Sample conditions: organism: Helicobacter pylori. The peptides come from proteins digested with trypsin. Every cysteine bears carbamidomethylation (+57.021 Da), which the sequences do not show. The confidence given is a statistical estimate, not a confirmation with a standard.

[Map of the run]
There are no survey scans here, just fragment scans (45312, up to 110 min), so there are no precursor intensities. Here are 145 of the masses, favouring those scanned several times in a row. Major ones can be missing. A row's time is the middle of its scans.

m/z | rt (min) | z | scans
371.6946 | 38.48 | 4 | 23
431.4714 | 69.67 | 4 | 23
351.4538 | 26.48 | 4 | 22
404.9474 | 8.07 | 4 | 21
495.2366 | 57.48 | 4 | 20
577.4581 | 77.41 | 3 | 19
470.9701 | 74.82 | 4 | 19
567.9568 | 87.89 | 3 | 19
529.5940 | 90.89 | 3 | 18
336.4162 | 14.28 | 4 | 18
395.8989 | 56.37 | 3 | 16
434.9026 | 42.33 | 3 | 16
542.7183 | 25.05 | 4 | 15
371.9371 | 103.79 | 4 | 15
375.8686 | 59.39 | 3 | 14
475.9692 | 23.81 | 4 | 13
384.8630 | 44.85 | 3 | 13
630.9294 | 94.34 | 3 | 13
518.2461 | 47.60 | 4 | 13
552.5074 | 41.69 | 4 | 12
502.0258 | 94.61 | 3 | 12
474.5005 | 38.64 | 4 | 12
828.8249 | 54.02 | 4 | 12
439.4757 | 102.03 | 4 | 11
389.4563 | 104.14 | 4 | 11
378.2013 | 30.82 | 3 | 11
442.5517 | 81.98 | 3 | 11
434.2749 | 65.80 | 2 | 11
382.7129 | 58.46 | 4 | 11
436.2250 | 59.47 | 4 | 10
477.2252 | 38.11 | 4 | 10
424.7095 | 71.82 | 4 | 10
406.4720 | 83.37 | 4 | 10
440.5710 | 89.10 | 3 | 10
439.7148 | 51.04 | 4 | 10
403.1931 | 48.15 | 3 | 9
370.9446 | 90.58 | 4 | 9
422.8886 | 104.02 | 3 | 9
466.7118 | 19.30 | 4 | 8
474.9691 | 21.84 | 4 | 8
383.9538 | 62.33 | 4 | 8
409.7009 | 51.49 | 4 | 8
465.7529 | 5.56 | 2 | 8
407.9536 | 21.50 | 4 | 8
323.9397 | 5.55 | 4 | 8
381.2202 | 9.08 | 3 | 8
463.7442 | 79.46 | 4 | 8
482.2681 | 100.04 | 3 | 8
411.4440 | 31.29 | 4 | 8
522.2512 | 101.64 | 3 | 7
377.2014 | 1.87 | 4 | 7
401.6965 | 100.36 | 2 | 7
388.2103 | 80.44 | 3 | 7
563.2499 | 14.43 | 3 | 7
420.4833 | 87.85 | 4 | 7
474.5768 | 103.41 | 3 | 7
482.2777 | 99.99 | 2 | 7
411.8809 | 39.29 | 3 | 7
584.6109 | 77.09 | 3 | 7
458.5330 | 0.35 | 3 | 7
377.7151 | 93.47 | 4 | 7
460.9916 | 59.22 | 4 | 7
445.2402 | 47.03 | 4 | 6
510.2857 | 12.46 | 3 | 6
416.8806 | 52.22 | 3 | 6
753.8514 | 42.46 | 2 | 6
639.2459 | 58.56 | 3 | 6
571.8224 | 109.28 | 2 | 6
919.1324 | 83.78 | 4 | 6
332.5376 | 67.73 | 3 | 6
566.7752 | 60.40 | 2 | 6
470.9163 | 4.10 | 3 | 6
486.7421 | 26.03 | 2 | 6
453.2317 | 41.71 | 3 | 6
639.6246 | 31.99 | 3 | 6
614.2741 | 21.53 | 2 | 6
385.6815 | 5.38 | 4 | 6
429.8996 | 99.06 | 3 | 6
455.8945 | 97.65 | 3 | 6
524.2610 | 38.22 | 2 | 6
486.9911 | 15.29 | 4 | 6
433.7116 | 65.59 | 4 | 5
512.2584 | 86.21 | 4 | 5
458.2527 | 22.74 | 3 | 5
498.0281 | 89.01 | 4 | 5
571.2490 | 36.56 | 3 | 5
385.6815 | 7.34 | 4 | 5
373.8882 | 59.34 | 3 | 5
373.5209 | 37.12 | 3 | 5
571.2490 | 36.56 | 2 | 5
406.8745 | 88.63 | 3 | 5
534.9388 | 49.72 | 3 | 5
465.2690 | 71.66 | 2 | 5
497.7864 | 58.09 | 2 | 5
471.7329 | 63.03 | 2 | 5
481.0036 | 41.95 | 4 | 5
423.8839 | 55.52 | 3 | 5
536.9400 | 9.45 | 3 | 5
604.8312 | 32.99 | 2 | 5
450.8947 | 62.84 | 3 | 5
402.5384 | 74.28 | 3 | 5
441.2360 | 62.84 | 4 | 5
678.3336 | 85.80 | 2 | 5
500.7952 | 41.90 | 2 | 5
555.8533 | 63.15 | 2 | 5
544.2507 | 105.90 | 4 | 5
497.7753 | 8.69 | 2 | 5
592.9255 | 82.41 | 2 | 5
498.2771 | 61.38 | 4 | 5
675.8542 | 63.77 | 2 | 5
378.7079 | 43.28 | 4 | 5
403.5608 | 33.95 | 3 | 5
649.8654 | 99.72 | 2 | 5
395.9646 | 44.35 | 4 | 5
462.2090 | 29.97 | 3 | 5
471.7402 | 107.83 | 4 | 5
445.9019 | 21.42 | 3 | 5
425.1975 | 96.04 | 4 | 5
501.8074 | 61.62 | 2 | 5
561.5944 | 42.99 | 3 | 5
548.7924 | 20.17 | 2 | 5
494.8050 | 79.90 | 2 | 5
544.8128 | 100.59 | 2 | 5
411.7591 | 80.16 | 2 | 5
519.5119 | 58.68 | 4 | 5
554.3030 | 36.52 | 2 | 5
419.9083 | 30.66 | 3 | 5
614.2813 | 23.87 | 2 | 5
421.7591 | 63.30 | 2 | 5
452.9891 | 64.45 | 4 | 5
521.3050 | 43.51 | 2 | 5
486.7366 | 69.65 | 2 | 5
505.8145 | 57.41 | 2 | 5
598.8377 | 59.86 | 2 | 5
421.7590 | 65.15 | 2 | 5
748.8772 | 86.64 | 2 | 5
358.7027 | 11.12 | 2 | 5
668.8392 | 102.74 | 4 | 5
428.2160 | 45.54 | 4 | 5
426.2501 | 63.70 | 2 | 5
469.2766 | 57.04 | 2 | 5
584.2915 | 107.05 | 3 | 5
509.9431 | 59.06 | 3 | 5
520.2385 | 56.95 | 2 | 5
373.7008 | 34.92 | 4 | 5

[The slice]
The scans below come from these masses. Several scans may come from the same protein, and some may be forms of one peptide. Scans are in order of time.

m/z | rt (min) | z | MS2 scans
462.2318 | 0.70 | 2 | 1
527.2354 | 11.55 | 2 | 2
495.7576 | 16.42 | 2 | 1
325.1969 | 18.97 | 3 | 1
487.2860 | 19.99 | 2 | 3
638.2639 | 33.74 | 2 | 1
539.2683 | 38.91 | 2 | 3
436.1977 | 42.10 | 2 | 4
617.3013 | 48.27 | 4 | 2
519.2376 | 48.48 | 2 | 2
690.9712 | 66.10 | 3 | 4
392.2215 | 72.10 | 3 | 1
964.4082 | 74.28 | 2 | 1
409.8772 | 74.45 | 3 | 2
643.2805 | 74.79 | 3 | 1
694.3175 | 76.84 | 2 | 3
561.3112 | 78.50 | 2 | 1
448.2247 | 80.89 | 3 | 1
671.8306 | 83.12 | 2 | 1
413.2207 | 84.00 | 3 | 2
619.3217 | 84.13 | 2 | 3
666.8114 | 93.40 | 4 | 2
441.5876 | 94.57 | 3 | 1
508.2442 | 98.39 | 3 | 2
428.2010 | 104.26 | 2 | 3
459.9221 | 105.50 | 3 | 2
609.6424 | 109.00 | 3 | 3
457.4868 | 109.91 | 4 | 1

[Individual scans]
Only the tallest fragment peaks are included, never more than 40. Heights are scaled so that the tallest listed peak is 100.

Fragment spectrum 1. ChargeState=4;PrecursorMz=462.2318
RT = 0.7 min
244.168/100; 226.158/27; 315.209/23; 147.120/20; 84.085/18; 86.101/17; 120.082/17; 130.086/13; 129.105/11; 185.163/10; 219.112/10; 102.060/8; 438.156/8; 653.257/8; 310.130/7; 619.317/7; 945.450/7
Marked peaks: 244.17 (y2), 315.21 (y3), 619.32 (b6), 130.09 (y1-NH3)
Ranking:
* KSAKGM(ox)QNQSVQNNAPK (60%)
* another sequence or form (40%)
Source protein: a variant or close relative of SurA protein (F7218_06680, A0A7K1P1R7), if the peptide is right

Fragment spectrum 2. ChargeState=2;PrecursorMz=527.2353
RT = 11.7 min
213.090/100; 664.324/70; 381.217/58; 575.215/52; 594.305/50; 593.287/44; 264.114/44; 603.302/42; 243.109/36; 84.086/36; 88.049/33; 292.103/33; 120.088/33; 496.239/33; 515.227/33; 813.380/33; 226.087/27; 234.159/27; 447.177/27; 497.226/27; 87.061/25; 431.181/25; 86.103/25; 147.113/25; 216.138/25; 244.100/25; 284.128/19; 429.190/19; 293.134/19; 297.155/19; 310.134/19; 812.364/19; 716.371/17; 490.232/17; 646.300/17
Marked peaks: 147.11 (y1), 381.22 (y3), 496.24 (y4), 593.29 (y5), 297.16 (y5^2+), 664.32 (y6), 243.11 (b2), 216.14 (y2-H2O)
Ranking:
* NQM(ox)APDFSK (99%)
Source protein: Putative peptidyl-prolyl cis-trans isomerase jhp_0161 (jhp_0161, Q9ZMQ7) (or a close relative)

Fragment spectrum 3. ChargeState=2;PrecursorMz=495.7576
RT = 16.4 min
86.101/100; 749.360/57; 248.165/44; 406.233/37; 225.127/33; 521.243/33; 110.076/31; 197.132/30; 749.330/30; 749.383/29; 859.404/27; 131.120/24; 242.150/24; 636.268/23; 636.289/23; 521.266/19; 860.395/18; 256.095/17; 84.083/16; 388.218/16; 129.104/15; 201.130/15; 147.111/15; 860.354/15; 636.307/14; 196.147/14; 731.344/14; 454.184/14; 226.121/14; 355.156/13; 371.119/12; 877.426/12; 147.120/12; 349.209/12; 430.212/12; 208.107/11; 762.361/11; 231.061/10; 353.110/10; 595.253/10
Marked peaks: 147.11 (y1), 248.17 (y2), 349.21 (y3), 406.23 (y4), 521.27 (y5), 636.29 (y6), 749.36 (y7), 877.43 (y8), 242.15 (b2), 388.22 (y4-H2O), 731.34 (y7-H2O), 859.40 (y8-H2O), 860.40 (y8-NH3), 430.21 (y8-H2O^2+), 225.13 (b2-NH3), 231.06 (internal-DD)
Ranking:
* IQLDDGTTK (99%)
Source protein: Large ribosomal subunit protein bL28 (rpmB, P66142)

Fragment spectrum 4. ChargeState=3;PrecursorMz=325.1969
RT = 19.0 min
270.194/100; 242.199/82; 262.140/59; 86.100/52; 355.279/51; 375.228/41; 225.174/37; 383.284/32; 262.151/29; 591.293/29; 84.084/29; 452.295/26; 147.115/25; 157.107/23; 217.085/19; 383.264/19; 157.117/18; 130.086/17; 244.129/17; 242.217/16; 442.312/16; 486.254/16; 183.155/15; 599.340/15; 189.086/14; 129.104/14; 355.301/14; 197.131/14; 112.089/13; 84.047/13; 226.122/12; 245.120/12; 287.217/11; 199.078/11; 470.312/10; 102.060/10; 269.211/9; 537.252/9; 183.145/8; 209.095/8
Marked peaks: 147.12 (y1), 262.14 (y2), 375.23 (y3), 591.29 (y5), 270.19 (b2), 383.28 (b3), 470.31 (b4), 599.34 (b5), 129.10 (y1-H2O), 130.09 (y1-NH3), 244.13 (y2-H2O), 486.25 (y4-H2O), 452.30 (b4-H2O), 242.20 (a2), 355.28 (a3), 189.09 (internal-SE-CO), 217.09 (internal-SE), 86.10 (Imm-L/I), 112.09 (Imm-R-NH3)
Ranking:
* RIISEIDK (99%)
Source protein: Putative peptidyl-prolyl cis-trans isomerase jhp_0161 (jhp_0161, Q9ZMQ7) (or a close relative)

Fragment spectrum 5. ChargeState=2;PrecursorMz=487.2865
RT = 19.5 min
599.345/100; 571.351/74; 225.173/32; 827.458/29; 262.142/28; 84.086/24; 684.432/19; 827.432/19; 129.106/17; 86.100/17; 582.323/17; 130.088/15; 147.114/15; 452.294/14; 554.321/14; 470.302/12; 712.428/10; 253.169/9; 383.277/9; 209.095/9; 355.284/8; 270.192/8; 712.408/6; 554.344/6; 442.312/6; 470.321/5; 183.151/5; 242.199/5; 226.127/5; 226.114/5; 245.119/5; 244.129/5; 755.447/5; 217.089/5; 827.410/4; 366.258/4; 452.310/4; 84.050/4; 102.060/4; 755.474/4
The same neutral mass as scan 4, in a different charge state. Shared peaks include that scan's b2, b3, b4, b5, y1 and y2.
Marked peaks: 147.11 (y1), 262.14 (y2), 270.19 (b2), 383.28 (b3), 470.30 (b4), 599.35 (b5), 712.43 (b6), 827.46 (b7), 130.09 (y1-NH3), 244.13 (y2-H2O), 253.17 (b2-NH3), 452.29 (b4-H2O), 582.32 (b5-NH3), 242.20 (a2), 355.28 (a3), 442.31 (a4), 571.35 (a5)
Ranking:
* RIISEIDK (99%)
Source protein: Putative peptidyl-prolyl cis-trans isomerase jhp_0161 (jhp_0161, Q9ZMQ7) (or a close relative)

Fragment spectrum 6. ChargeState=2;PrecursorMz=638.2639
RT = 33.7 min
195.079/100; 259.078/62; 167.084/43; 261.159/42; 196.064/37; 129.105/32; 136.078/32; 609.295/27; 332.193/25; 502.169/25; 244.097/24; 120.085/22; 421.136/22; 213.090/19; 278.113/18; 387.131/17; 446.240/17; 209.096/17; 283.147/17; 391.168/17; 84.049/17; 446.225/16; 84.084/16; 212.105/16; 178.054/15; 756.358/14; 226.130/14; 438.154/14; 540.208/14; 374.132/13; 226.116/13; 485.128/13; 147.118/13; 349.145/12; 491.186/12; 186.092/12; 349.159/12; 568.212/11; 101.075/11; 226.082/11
Marked peaks: 261.16 (y2), 332.19 (y3), 446.24 (y4), 609.30 (y5), 756.36 (y6), 259.08 (b2-H2O), 387.13 (b3-H2O), 502.17 (b4-H2O), 540.21 (internal-DFYN), 136.08 (Imm-Y)
Ranking:
* EM(ox)QDFYNANK (99%)
Source protein: Putative peptidyl-prolyl cis-trans isomerase jhp_0161 (jhp_0161, Q9ZMQ7) (or a close relative)

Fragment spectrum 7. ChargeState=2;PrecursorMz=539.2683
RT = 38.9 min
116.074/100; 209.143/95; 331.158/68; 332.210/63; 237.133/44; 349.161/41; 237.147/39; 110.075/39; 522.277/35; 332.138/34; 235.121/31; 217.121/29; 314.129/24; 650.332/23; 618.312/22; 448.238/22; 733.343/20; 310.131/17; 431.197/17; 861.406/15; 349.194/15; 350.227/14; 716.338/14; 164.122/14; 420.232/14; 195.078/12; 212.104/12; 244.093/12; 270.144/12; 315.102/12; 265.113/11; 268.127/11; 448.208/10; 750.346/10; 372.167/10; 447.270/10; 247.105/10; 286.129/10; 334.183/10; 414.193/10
Marked peaks: 217.12 (y2), 212.10 (b2), 349.16 (b3), 448.24 (b4), 861.41 (b8), 195.08 (b2-NH3), 331.16 (b3-H2O), 332.14 (b3-NH3), 431.20 (b4-NH3), 716.34 (b7-NH3)
Ranking:
* NPHVLGDQTP (90%)
Source protein: RNA-binding protein (BIZ48_06950, A0A0J8H538)

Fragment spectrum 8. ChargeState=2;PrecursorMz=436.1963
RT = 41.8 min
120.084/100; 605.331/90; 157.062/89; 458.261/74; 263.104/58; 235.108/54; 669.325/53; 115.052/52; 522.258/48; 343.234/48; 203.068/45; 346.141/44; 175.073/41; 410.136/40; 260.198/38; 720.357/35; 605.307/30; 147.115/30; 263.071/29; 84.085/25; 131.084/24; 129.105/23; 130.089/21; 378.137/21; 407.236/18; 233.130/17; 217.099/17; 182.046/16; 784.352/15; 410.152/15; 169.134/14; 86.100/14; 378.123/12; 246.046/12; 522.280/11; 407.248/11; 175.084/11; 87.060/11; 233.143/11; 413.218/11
Marked peaks: 147.12 (y1), 260.20 (y2), 407.24 (y3), 522.26 (y4), 669.33 (y5), 784.35 (y6), 203.07 (b2), 130.09 (y1-NH3), 343.23 (y3-CH4SO), 458.26 (y4-CH4SO), 605.33 (y5-CH4SO), 720.36 (y6-CH4SO), 175.07 (a2), 120.08 (Imm-F)
Ranking:
* SDFDM(ox)IK (99%)
Source protein: Putative peptidyl-prolyl cis-trans isomerase jhp_0161 (jhp_0161, Q9ZMQ7) (or a close relative)

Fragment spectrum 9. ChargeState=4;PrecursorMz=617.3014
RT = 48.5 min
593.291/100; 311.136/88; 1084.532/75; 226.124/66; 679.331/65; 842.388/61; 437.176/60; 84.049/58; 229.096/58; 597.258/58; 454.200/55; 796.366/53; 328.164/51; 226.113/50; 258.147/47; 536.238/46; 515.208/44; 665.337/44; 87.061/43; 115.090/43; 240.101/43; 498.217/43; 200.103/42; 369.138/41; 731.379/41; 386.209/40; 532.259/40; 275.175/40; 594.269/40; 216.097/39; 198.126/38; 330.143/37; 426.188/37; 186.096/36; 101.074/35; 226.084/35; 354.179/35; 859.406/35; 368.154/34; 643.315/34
Marked peaks: 275.18 (y2), 731.38 (y6), 1084.53 (y9), 593.29 (y10^2+), 258.15 (y2-NH3), 386.21 (y3-H2O), 643.32 (y5-NH3), 842.39 (y7-NH3), 597.26 (b6-NH3), 328.16 (internal-NNV), 330.14 (internal-NTN), 354.18 (internal-PQQ)
Ranking:
* ANTNNVTPQNNLTPQQAQQEQK (60%)
* another sequence or form (40%)
Source protein: a variant or close relative of Outer membrane protein (AM496_02780, A0ABD4B6N4), if the peptide is right

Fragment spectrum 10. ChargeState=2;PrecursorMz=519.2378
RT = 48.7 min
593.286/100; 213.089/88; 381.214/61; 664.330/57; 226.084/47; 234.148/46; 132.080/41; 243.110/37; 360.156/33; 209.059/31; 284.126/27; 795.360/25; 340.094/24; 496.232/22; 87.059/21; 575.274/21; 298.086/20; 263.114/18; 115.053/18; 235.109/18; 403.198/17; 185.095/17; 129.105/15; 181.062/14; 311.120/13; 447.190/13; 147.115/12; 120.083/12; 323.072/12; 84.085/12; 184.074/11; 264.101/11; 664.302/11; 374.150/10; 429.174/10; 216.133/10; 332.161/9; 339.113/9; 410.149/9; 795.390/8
Against scan 2, this peptide measures about 16.00 Da lighter. Shared peaks include scan 2's b2, y1, y3, y4, y5 and y6.
Marked peaks: 147.12 (y1), 234.15 (y2), 381.21 (y3), 496.23 (y4), 593.29 (y5), 664.33 (y6), 795.36 (y7), 243.11 (b2), 374.15 (b3), 216.13 (y2-H2O), 575.27 (y5-H2O), 226.08 (b2-NH3), 213.09 (internal-PD), 235.11 (internal-FS), 284.13 (internal-APD), 360.16 (internal-PDF), 447.19 (internal-PDFS), 120.08 (Imm-F)
Ranking:
* NQMAPDFSK (99%)
Source protein: Putative peptidyl-prolyl cis-trans isomerase jhp_0161 (jhp_0161, Q9ZMQ7) (or a close relative)

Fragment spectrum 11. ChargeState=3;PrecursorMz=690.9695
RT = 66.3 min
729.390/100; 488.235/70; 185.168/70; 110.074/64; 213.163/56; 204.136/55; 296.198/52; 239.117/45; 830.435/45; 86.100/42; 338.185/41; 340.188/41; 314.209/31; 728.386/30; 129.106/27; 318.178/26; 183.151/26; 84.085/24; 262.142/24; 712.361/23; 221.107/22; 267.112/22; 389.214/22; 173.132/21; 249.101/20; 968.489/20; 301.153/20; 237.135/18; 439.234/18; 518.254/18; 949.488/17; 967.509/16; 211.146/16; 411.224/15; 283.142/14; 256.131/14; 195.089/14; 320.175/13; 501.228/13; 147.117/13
Marked peaks: 262.14 (y2), 488.24 (y4), 267.11 (b2), 249.10 (b2-H2O), 239.12 (a2)
Ranking:
* EHEEEQDSSLNTALPEDK (60%)
* another sequence or form (40%)
Source protein: Flagellar motor protein (BB413_06225, A0A024C633), if the peptide is right
Another precursor seems to contribute: LVTVHTPIEANGK/2 at m/z 689.88, with 204.14 (y2), 314.21 (b3), 318.18 (y3), 389.21 (y4), 518.25 (y5)

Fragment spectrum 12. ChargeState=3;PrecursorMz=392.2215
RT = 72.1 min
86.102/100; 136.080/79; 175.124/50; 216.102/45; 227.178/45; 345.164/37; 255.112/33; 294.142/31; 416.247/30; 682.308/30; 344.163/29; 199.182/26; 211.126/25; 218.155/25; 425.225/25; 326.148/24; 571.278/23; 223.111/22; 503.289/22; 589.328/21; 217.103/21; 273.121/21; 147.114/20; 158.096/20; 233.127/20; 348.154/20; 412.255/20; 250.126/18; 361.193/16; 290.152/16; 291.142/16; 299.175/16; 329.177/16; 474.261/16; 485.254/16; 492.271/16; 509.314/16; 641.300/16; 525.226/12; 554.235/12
Marked peaks: 147.11 (y1), 218.16 (y2), 503.29 (y5), 227.18 (b2), 412.26 (b4), 509.31 (b5), 199.18 (a2), 136.08 (Imm-Y)
Ranking:
* ILANPYSPTAK (98%)
Source protein: Outer membrane protein (AM496_02780, A0ABD4B6N4)

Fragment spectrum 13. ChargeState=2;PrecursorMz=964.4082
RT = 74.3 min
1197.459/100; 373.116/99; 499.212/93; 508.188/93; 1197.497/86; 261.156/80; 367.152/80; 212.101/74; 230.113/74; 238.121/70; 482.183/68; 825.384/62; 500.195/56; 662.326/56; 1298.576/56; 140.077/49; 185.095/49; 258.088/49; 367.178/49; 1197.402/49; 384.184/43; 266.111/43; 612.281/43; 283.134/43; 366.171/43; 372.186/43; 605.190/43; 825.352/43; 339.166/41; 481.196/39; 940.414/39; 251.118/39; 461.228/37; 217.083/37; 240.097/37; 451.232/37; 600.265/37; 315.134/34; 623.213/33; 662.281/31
Marked peaks: 261.16 (y2), 461.23 (y4), 662.33 (y6), 825.38 (y7), 940.41 (y8), 1197.50 (y10), 230.11 (b2), 372.19 (y3-H2O), 212.10 (b2-H2O), 384.18 (b4-H2O), 499.21 (b5-H2O), 500.20 (b5-NH3), 315.13 (internal-NAE), 623.21 (internal-PCDYS)
Ranking:
* QTATDITPCDYSNAENK (90%)
Source protein: a variant or close relative of Competence protein (C2842_07925, A0AAC8N2R8)

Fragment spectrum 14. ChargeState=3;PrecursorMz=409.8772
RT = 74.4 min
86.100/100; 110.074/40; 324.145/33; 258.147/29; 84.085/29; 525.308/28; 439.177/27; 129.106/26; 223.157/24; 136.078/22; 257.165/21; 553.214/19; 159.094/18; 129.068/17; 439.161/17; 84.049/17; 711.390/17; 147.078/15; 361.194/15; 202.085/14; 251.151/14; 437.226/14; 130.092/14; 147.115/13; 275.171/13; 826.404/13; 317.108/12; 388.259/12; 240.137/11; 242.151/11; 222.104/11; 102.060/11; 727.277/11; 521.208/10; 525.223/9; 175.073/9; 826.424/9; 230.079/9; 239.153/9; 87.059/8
Marked peaks: 147.12 (y1), 275.17 (y2), 388.26 (y3), 525.31 (y4), 711.39 (y5), 826.42 (y6), 258.15 (y2-NH3), 317.11 (internal-SND), 439.18 (internal-DWH), 553.21 (internal-NDWH), 110.07 (Imm-H), 159.09 (Imm-W)
Ranking:
* LSSNDWHIQK (99%)
Source protein: Flagellar motor protein (BB413_06225, A0A024C633)

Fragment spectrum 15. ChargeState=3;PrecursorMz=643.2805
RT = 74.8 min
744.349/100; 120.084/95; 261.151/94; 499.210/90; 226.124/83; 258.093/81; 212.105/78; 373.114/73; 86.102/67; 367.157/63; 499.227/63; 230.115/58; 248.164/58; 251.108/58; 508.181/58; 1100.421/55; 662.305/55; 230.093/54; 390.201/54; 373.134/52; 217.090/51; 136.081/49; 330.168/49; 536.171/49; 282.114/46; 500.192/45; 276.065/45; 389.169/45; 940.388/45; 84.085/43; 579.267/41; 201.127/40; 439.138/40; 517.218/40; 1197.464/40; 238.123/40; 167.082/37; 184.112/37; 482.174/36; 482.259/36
Marked peaks: 261.15 (y2), 390.20 (y3), 662.31 (y6), 940.39 (y8), 1100.42 (y9), 1197.46 (y10), 230.12 (b2), 517.22 (b5), 212.11 (b2-H2O), 499.21 (b5-H2O), 500.19 (b5-NH3), 373.11 (internal-PCD), 536.17 (internal-PCDY)
Ranking:
* QTATDITPCDYSNAENK (99%)
Source protein: a variant or close relative of Competence protein (C2842_07925, A0AAC8N2R8)

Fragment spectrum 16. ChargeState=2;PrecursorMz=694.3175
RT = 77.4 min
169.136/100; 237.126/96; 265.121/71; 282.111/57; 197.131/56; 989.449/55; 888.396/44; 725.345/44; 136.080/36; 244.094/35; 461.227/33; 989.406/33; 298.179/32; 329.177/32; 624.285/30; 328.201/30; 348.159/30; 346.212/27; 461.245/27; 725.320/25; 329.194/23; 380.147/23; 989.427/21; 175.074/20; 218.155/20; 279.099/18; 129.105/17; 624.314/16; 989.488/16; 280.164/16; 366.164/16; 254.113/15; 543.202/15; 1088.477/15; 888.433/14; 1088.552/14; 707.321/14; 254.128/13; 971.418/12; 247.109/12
Marked peaks: 346.21 (y3), 461.23 (y4), 624.29 (y5), 725.35 (y6), 888.40 (y7), 989.45 (y8), 329.18 (y3-NH3), 707.32 (y6-H2O), 282.11 (b3-H2O), 175.07 (a2), 366.16 (internal-TYT), 543.20 (internal-YTYD)
Ranking:
* DSPVTYTYDQAK (90%)
Source protein: a variant or close relative of Putative peptidyl-prolyl cis-trans isomerase jhp_0161 (jhp_0161, Q9ZMQ7)

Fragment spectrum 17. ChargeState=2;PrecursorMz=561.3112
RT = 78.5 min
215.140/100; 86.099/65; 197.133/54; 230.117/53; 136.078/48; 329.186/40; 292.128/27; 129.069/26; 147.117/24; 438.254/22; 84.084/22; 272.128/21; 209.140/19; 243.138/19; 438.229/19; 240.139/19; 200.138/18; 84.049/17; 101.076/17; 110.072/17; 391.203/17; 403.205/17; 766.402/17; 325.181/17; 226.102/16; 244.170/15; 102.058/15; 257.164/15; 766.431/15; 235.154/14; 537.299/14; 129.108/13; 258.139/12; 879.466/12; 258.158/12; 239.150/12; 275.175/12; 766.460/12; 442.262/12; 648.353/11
Marked peaks: 275.18 (y2), 438.23 (y3), 537.30 (y4), 766.40 (y6), 243.14 (b2), 258.14 (y2-NH3), 215.14 (a2), 442.26 (internal-ITQV), 86.10 (Imm-L/I), 136.08 (Imm-Y)
Ranking:
* EIITQVYQK (99%)
Source protein: Efflux RND transporter permease subunit (EC547_05420, A0AB37UZN3)

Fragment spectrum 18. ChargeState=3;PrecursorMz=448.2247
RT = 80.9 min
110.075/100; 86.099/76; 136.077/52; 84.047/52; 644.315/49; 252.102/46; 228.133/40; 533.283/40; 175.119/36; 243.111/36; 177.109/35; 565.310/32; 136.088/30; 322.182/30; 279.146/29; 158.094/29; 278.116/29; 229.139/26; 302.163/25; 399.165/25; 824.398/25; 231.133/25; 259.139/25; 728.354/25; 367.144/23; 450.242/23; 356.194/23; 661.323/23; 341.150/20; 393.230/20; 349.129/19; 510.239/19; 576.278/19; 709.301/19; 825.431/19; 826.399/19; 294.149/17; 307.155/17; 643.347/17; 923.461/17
Marked peaks: 175.12 (y1), 393.23 (y3), 450.24 (y4), 228.13 (b2), 356.19 (b3), 158.09 (y1-NH3), 533.28 (y5-CH4SO), 86.10 (Imm-L/I), 136.08 (Imm-Y)
Ranking:
* INQVYQM(ox)GFAR (98%)
Source protein: a variant or close relative of Outer membrane protein (AM496_02780, A0ABD4B6N4)

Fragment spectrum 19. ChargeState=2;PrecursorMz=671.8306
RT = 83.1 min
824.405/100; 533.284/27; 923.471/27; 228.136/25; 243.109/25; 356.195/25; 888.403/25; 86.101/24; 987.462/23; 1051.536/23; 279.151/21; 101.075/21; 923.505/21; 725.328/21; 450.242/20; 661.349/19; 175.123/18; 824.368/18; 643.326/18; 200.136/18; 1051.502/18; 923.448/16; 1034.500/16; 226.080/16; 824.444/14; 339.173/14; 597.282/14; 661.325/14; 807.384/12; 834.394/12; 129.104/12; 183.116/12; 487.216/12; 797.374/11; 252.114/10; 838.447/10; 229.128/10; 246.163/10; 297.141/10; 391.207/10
The same neutral mass as scan 18, in a different charge state, but 2 min later. Recurring here: scan 18's b2, b3 and y4.
Marked peaks: 450.24 (y4), 597.28 (y5), 725.33 (y6), 888.40 (y7), 987.46 (y8), 228.14 (b2), 356.20 (b3), 229.13 (y2-NH3), 533.28 (y5-CH4SO), 824.41 (y7-CH4SO), 923.47 (y8-CH4SO), 1051.54 (y9-CH4SO), 200.14 (a2)
Ranking:
* INQVYQM(ox)GFAR (99%)
Source protein: a variant or close relative of Outer membrane protein (AM496_02780, A0ABD4B6N4)

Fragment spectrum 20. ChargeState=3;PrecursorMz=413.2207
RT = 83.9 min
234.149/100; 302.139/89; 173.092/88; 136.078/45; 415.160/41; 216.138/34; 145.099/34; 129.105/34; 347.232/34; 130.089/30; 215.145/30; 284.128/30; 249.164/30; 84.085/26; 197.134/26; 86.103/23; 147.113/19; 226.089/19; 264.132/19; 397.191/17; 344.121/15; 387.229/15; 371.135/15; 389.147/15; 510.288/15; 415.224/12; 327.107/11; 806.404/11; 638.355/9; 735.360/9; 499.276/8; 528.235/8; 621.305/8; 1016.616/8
Marked peaks: 147.11 (y1), 234.15 (y2), 347.23 (y3), 510.29 (y4), 638.36 (y5), 173.09 (b2), 302.14 (b3), 415.22 (b4), 130.09 (y1-NH3), 216.14 (y2-H2O), 735.36 (y6-NH3), 806.40 (y7-NH3), 284.13 (b3-H2O), 145.10 (a2), 387.23 (a4), 136.08 (Imm-Y)
Ranking:
* TAEIANQYLSK (99%)
Source protein: Single-stranded DNA-binding protein (ssb, O25841)

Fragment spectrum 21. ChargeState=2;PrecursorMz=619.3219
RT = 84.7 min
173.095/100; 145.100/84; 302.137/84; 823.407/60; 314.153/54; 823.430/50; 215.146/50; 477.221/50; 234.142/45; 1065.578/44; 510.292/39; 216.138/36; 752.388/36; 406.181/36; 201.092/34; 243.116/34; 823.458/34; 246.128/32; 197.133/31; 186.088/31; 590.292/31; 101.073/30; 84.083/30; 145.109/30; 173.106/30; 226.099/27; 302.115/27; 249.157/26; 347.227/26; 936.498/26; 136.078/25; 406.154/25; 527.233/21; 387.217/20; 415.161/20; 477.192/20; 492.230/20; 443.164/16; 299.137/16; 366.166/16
The same neutral mass as scan 20, in a different charge state. The peaks in common include scan 20's b2, b3, y2, y3 and y4.
Marked peaks: 234.14 (y2), 347.23 (y3), 510.29 (y4), 752.39 (y6), 823.43 (y7), 936.50 (y8), 1065.58 (y9), 173.10 (b2), 302.14 (b3), 216.14 (y2-H2O), 145.10 (a2), 186.09 (internal-AN), 136.08 (Imm-Y)
Ranking:
* TAEIANQYLSK (99%)
Source protein: Single-stranded DNA-binding protein (ssb, O25841)

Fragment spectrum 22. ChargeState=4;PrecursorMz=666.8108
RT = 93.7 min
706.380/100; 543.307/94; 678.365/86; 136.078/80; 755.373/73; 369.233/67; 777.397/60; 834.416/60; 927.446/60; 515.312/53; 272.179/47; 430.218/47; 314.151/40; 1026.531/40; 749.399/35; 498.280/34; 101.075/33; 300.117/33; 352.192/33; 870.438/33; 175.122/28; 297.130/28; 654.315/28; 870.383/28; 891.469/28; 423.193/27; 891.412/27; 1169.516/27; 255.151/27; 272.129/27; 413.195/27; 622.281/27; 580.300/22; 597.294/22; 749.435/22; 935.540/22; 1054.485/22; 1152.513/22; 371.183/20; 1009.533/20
Marked peaks: 175.12 (y1), 597.29 (y5), 654.32 (y6), 755.37 (y7), 870.38 (y8), 927.45 (y9), 1169.52 (y11), 430.22 (b3), 543.31 (b4), 706.38 (b5), 777.40 (b6), 834.42 (b7), 1054.49 (b9), 352.19 (y3-NH3), 1152.51 (y11-NH3), 300.12 (b2-NH3), 413.20 (b3-NH3), 515.31 (a4), 423.19 (internal-NNPP), 136.08 (Imm-Y)
Ranking:
* RCLLYAGGYQQNAQNGDTGNNPPR (90%)
Source protein: Outer membrane protein (AM496_02780, A0ABD4B6N4)

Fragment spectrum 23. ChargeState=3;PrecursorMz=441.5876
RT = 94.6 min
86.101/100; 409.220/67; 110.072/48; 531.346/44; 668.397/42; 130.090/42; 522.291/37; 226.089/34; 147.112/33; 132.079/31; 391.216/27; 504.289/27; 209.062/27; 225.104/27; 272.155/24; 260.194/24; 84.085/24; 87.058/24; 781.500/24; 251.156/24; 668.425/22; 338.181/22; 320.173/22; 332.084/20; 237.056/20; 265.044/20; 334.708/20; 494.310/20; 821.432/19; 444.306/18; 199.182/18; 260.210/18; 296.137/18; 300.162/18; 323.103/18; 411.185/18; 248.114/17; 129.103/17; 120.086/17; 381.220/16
Marked peaks: 147.11 (y1), 260.19 (y2), 531.35 (y5), 668.40 (y6), 334.71 (y6^2+), 781.50 (y7), 129.10 (y1-H2O), 320.17 (internal-IHS-H2O), 338.18 (internal-IHS), 409.22 (internal-IHSA), 110.07 (Imm-H)
Ranking:
* NQDAIIHSAIIK (90%)
Source protein: a variant or close relative of UDP-N-acetylmuramate--L-alanine ligase (murC, O25340)

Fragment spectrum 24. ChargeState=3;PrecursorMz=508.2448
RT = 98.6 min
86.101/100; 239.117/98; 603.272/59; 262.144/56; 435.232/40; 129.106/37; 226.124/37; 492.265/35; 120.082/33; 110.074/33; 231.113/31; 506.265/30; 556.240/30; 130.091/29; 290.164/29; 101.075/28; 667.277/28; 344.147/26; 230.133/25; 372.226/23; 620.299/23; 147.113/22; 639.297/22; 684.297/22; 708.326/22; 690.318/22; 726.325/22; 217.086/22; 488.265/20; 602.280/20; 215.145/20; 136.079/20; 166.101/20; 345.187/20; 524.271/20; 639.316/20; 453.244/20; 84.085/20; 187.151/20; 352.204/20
Marked peaks: 147.11 (y1), 262.14 (y2), 556.24 (y4), 684.30 (y5), 239.12 (b2), 352.20 (b3), 453.24 (b4), 639.32 (b6), 667.28 (y5-NH3), 435.23 (b4-H2O), 506.27 (b5-H2O), 708.33 (b7-H2O), 110.07 (Imm-H), 120.08 (Imm-F)
Ranking:
* HTITADSLQFM(ox)DK (99%)
Source protein: Single-stranded DNA-binding protein (ssb, O25841)

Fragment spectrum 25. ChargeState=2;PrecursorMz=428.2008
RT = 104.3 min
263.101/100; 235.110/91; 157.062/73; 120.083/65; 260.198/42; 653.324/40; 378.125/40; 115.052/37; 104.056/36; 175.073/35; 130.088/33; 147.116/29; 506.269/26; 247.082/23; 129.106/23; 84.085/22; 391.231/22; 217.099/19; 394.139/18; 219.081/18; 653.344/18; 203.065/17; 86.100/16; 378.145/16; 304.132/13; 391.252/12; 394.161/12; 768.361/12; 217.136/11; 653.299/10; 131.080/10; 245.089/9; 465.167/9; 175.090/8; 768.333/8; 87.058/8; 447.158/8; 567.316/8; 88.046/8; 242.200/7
Against scan 8, the neutral mass is about 15.99 Da lighter. Recurring here: that scan's b2 and y2. Shifted by that mass: that scan's y4 to 506.27, y5 to 653.32, y6 to 768.36.
Marked peaks: 260.20 (y2), 391.23 (y3), 506.27 (y4), 653.32 (y5), 768.36 (y6), 203.07 (b2), 465.17 (b4), 130.09 (y1-NH3), 447.16 (b4-H2O), 175.07 (a2), 120.08 (Imm-F)
Ranking:
* SDFDMIK (99%)
Source protein: Putative peptidyl-prolyl cis-trans isomerase jhp_0161 (jhp_0161, Q9ZMQ7) (or a close relative)

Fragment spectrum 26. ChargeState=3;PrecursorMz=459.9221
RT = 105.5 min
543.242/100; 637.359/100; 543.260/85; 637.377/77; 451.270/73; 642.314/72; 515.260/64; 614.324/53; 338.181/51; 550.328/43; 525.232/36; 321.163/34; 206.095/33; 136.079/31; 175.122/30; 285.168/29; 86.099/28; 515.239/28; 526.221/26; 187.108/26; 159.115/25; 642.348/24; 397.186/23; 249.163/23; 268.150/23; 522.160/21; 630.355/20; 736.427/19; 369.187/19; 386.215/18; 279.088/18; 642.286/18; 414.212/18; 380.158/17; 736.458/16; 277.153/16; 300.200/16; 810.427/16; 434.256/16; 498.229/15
Marked peaks: 175.12 (y1), 338.18 (y2), 451.27 (y3), 550.33 (y4), 637.36 (y5), 736.43 (y6), 285.17 (b2), 414.21 (b3), 543.26 (b4), 642.31 (b5), 397.19 (b3-NH3), 525.23 (b4-H2O), 526.22 (b4-NH3), 386.22 (a3), 515.26 (a4), 614.32 (a5), 187.11 (internal-VS), 277.15 (internal-LY), 86.10 (Imm-L/I), 136.08 (Imm-Y)
Ranking:
* QREEVVSVLYR (99%)
Source protein: Ferric uptake regulation protein (fur, O25671)

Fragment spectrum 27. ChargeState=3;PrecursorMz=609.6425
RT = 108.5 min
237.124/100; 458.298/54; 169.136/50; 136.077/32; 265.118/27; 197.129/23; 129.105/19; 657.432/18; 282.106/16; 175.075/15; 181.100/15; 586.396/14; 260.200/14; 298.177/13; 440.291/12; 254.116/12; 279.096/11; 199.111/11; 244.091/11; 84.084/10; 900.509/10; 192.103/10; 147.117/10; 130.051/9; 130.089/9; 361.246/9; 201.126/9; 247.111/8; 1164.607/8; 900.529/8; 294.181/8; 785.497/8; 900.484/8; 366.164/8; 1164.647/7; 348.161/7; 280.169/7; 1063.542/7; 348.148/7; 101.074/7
Compared with scan 16, this peptide measures about 439.29 Da heavier. Moved by the same mass: that scan's y3 to 785.50 (y7 here), y4 to 900.51 (y8 here), y6 to 1164.61 (y10 here).
Marked peaks: 260.20 (y2), 361.25 (y3), 458.30 (y4), 586.40 (y5), 657.43 (y6), 785.50 (y7), 900.51 (y8), 1164.61 (y10), 440.29 (y4-H2O), 282.11 (b3-H2O), 280.17 (internal-PVT-H2O), 298.18 (internal-PVT), 136.08 (Imm-Y)
Ranking:
* DSPVTYTYDQAKPTIK (99%)
Source protein: a variant or close relative of Putative peptidyl-prolyl cis-trans isomerase jhp_0161 (jhp_0161, Q9ZMQ7)

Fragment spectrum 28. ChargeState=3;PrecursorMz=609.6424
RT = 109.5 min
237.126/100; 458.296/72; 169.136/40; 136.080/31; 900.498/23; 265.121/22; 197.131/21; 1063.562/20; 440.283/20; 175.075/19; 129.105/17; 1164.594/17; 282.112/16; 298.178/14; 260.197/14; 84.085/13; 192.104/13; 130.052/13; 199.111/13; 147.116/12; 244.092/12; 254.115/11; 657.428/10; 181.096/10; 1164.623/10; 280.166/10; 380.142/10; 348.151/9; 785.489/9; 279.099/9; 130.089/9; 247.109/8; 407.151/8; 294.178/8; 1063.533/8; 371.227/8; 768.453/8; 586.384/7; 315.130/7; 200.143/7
Same precursor as scan 27. The peaks in common include that scan's y2, y4, y5, y6, y7, y8 and y10.
Marked peaks: 260.20 (y2), 458.30 (y4), 586.38 (y5), 657.43 (y6), 785.49 (y7), 900.50 (y8), 1063.56 (y9), 1164.62 (y10), 440.28 (y4-H2O), 768.45 (y7-NH3), 282.11 (b3-H2O), 315.13 (internal-DQA), 380.14 (internal-TYD)
Ranking:
* DSPVTYTYDQAKPTIK (99%)
Source protein: a variant or close relative of Putative peptidyl-prolyl cis-trans isomerase jhp_0161 (jhp_0161, Q9ZMQ7)

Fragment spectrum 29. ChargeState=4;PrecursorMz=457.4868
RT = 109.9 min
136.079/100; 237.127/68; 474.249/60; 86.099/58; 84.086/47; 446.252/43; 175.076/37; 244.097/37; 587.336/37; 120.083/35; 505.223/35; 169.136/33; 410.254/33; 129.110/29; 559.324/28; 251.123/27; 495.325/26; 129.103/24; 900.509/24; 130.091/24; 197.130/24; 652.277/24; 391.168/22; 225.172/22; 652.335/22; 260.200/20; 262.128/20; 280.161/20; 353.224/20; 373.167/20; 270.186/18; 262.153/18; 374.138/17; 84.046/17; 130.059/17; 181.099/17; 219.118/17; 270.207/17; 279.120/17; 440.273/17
Marked peaks: 260.20 (y2), 900.51 (y8), 129.10 (y1-H2O)
Ranking:
* DSPVTYTYDQAKPTIK (60%)
* another sequence or form (40%)
Source protein: a variant or close relative of Putative peptidyl-prolyl cis-trans isomerase jhp_0161 (jhp_0161, Q9ZMQ7), if the peptide is right

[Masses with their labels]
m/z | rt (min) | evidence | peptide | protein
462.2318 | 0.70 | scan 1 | KSAKGM(ox)QNQSVQNNAPK (uncertain) | a variant or close relative of SurA protein (A0A7K1P1R7), if the peptide is right
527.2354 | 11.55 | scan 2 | NQM(ox)APDFSK | jhp_0161 (or a close relative)
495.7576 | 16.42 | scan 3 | IQLDDGTTK | rpmB
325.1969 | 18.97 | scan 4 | RIISEIDK | jhp_0161 (or a close relative)
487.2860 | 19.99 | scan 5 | RIISEIDK | jhp_0161 (or a close relative)
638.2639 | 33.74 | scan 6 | EM(ox)QDFYNANK | jhp_0161 (or a close relative)
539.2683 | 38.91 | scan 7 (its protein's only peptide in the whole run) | NPHVLGDQTP | RNA-binding protein (A0A0J8H538) (rests on one peptide)
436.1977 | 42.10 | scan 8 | SDFDM(ox)IK | jhp_0161 (or a close relative)
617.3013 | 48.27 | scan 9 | ANTNNVTPQNNLTPQQAQQEQK (uncertain) | a variant or close relative of Outer membrane protein (A0ABD4B6N4), if the peptide is right
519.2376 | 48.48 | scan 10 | NQMAPDFSK | jhp_0161 (or a close relative)
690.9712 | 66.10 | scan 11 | EHEEEQDSSLNTALPEDK (uncertain) | Flagellar motor protein (A0A024C633), if the peptide is right
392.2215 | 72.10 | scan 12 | ILANPYSPTAK | Outer membrane protein (A0ABD4B6N4)
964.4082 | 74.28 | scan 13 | QTATDITPCDYSNAENK | a variant or close relative of Competence protein (A0AAC8N2R8)
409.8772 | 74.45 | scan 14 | LSSNDWHIQK | Flagellar motor protein (A0A024C633)
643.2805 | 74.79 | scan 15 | QTATDITPCDYSNAENK | a variant or close relative of Competence protein (A0AAC8N2R8)
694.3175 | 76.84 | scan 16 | DSPVTYTYDQAK | a variant or close relative of jhp_0161
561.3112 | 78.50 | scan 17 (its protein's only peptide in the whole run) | EIITQVYQK | Efflux RND transporter permease subunit (A0AB37UZN3) (rests on one peptide)
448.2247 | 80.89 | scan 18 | INQVYQM(ox)GFAR | a variant or close relative of Outer membrane protein (A0ABD4B6N4)
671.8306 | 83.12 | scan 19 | INQVYQM(ox)GFAR | a variant or close relative of Outer membrane protein (A0ABD4B6N4)
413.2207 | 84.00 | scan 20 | TAEIANQYLSK | ssb
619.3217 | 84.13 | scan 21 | TAEIANQYLSK | ssb
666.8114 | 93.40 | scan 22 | RCLLYAGGYQQNAQNGDTGNNPPR | Outer membrane protein (A0ABD4B6N4)
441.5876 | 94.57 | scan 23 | NQDAIIHSAIIK | a variant or close relative of murC
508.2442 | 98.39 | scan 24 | HTITADSLQFM(ox)DK | ssb
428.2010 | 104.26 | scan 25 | SDFDMIK | jhp_0161 (or a close relative)
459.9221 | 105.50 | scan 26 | QREEVVSVLYR | fur
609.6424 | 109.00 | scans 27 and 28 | DSPVTYTYDQAKPTIK | a variant or close relative of jhp_0161
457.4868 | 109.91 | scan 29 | DSPVTYTYDQAKPTIK (uncertain) | a variant or close relative of jhp_0161, if the peptide is right

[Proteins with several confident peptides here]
- Scans 2, 4, 5, 6, 8, 10, 16, 25, 27 and 28: 6 peptides of Putative peptidyl-prolyl cis-trans isomerase jhp_0161 (jhp_0161, Q9ZMQ7) or of its close relatives. Scan 29 may belong here too.
- Scans 12, 18, 19 and 22: 3 peptides of Outer membrane protein (AM496_02780, A0ABD4B6N4) or of its close relatives. Scan 9 may belong here too.
- Scans 20, 21 and 24: 2 peptides of Single-stranded DNA-binding protein (ssb, O25841). These scans cover residues 59-69 and 95-107 of its 179 residues.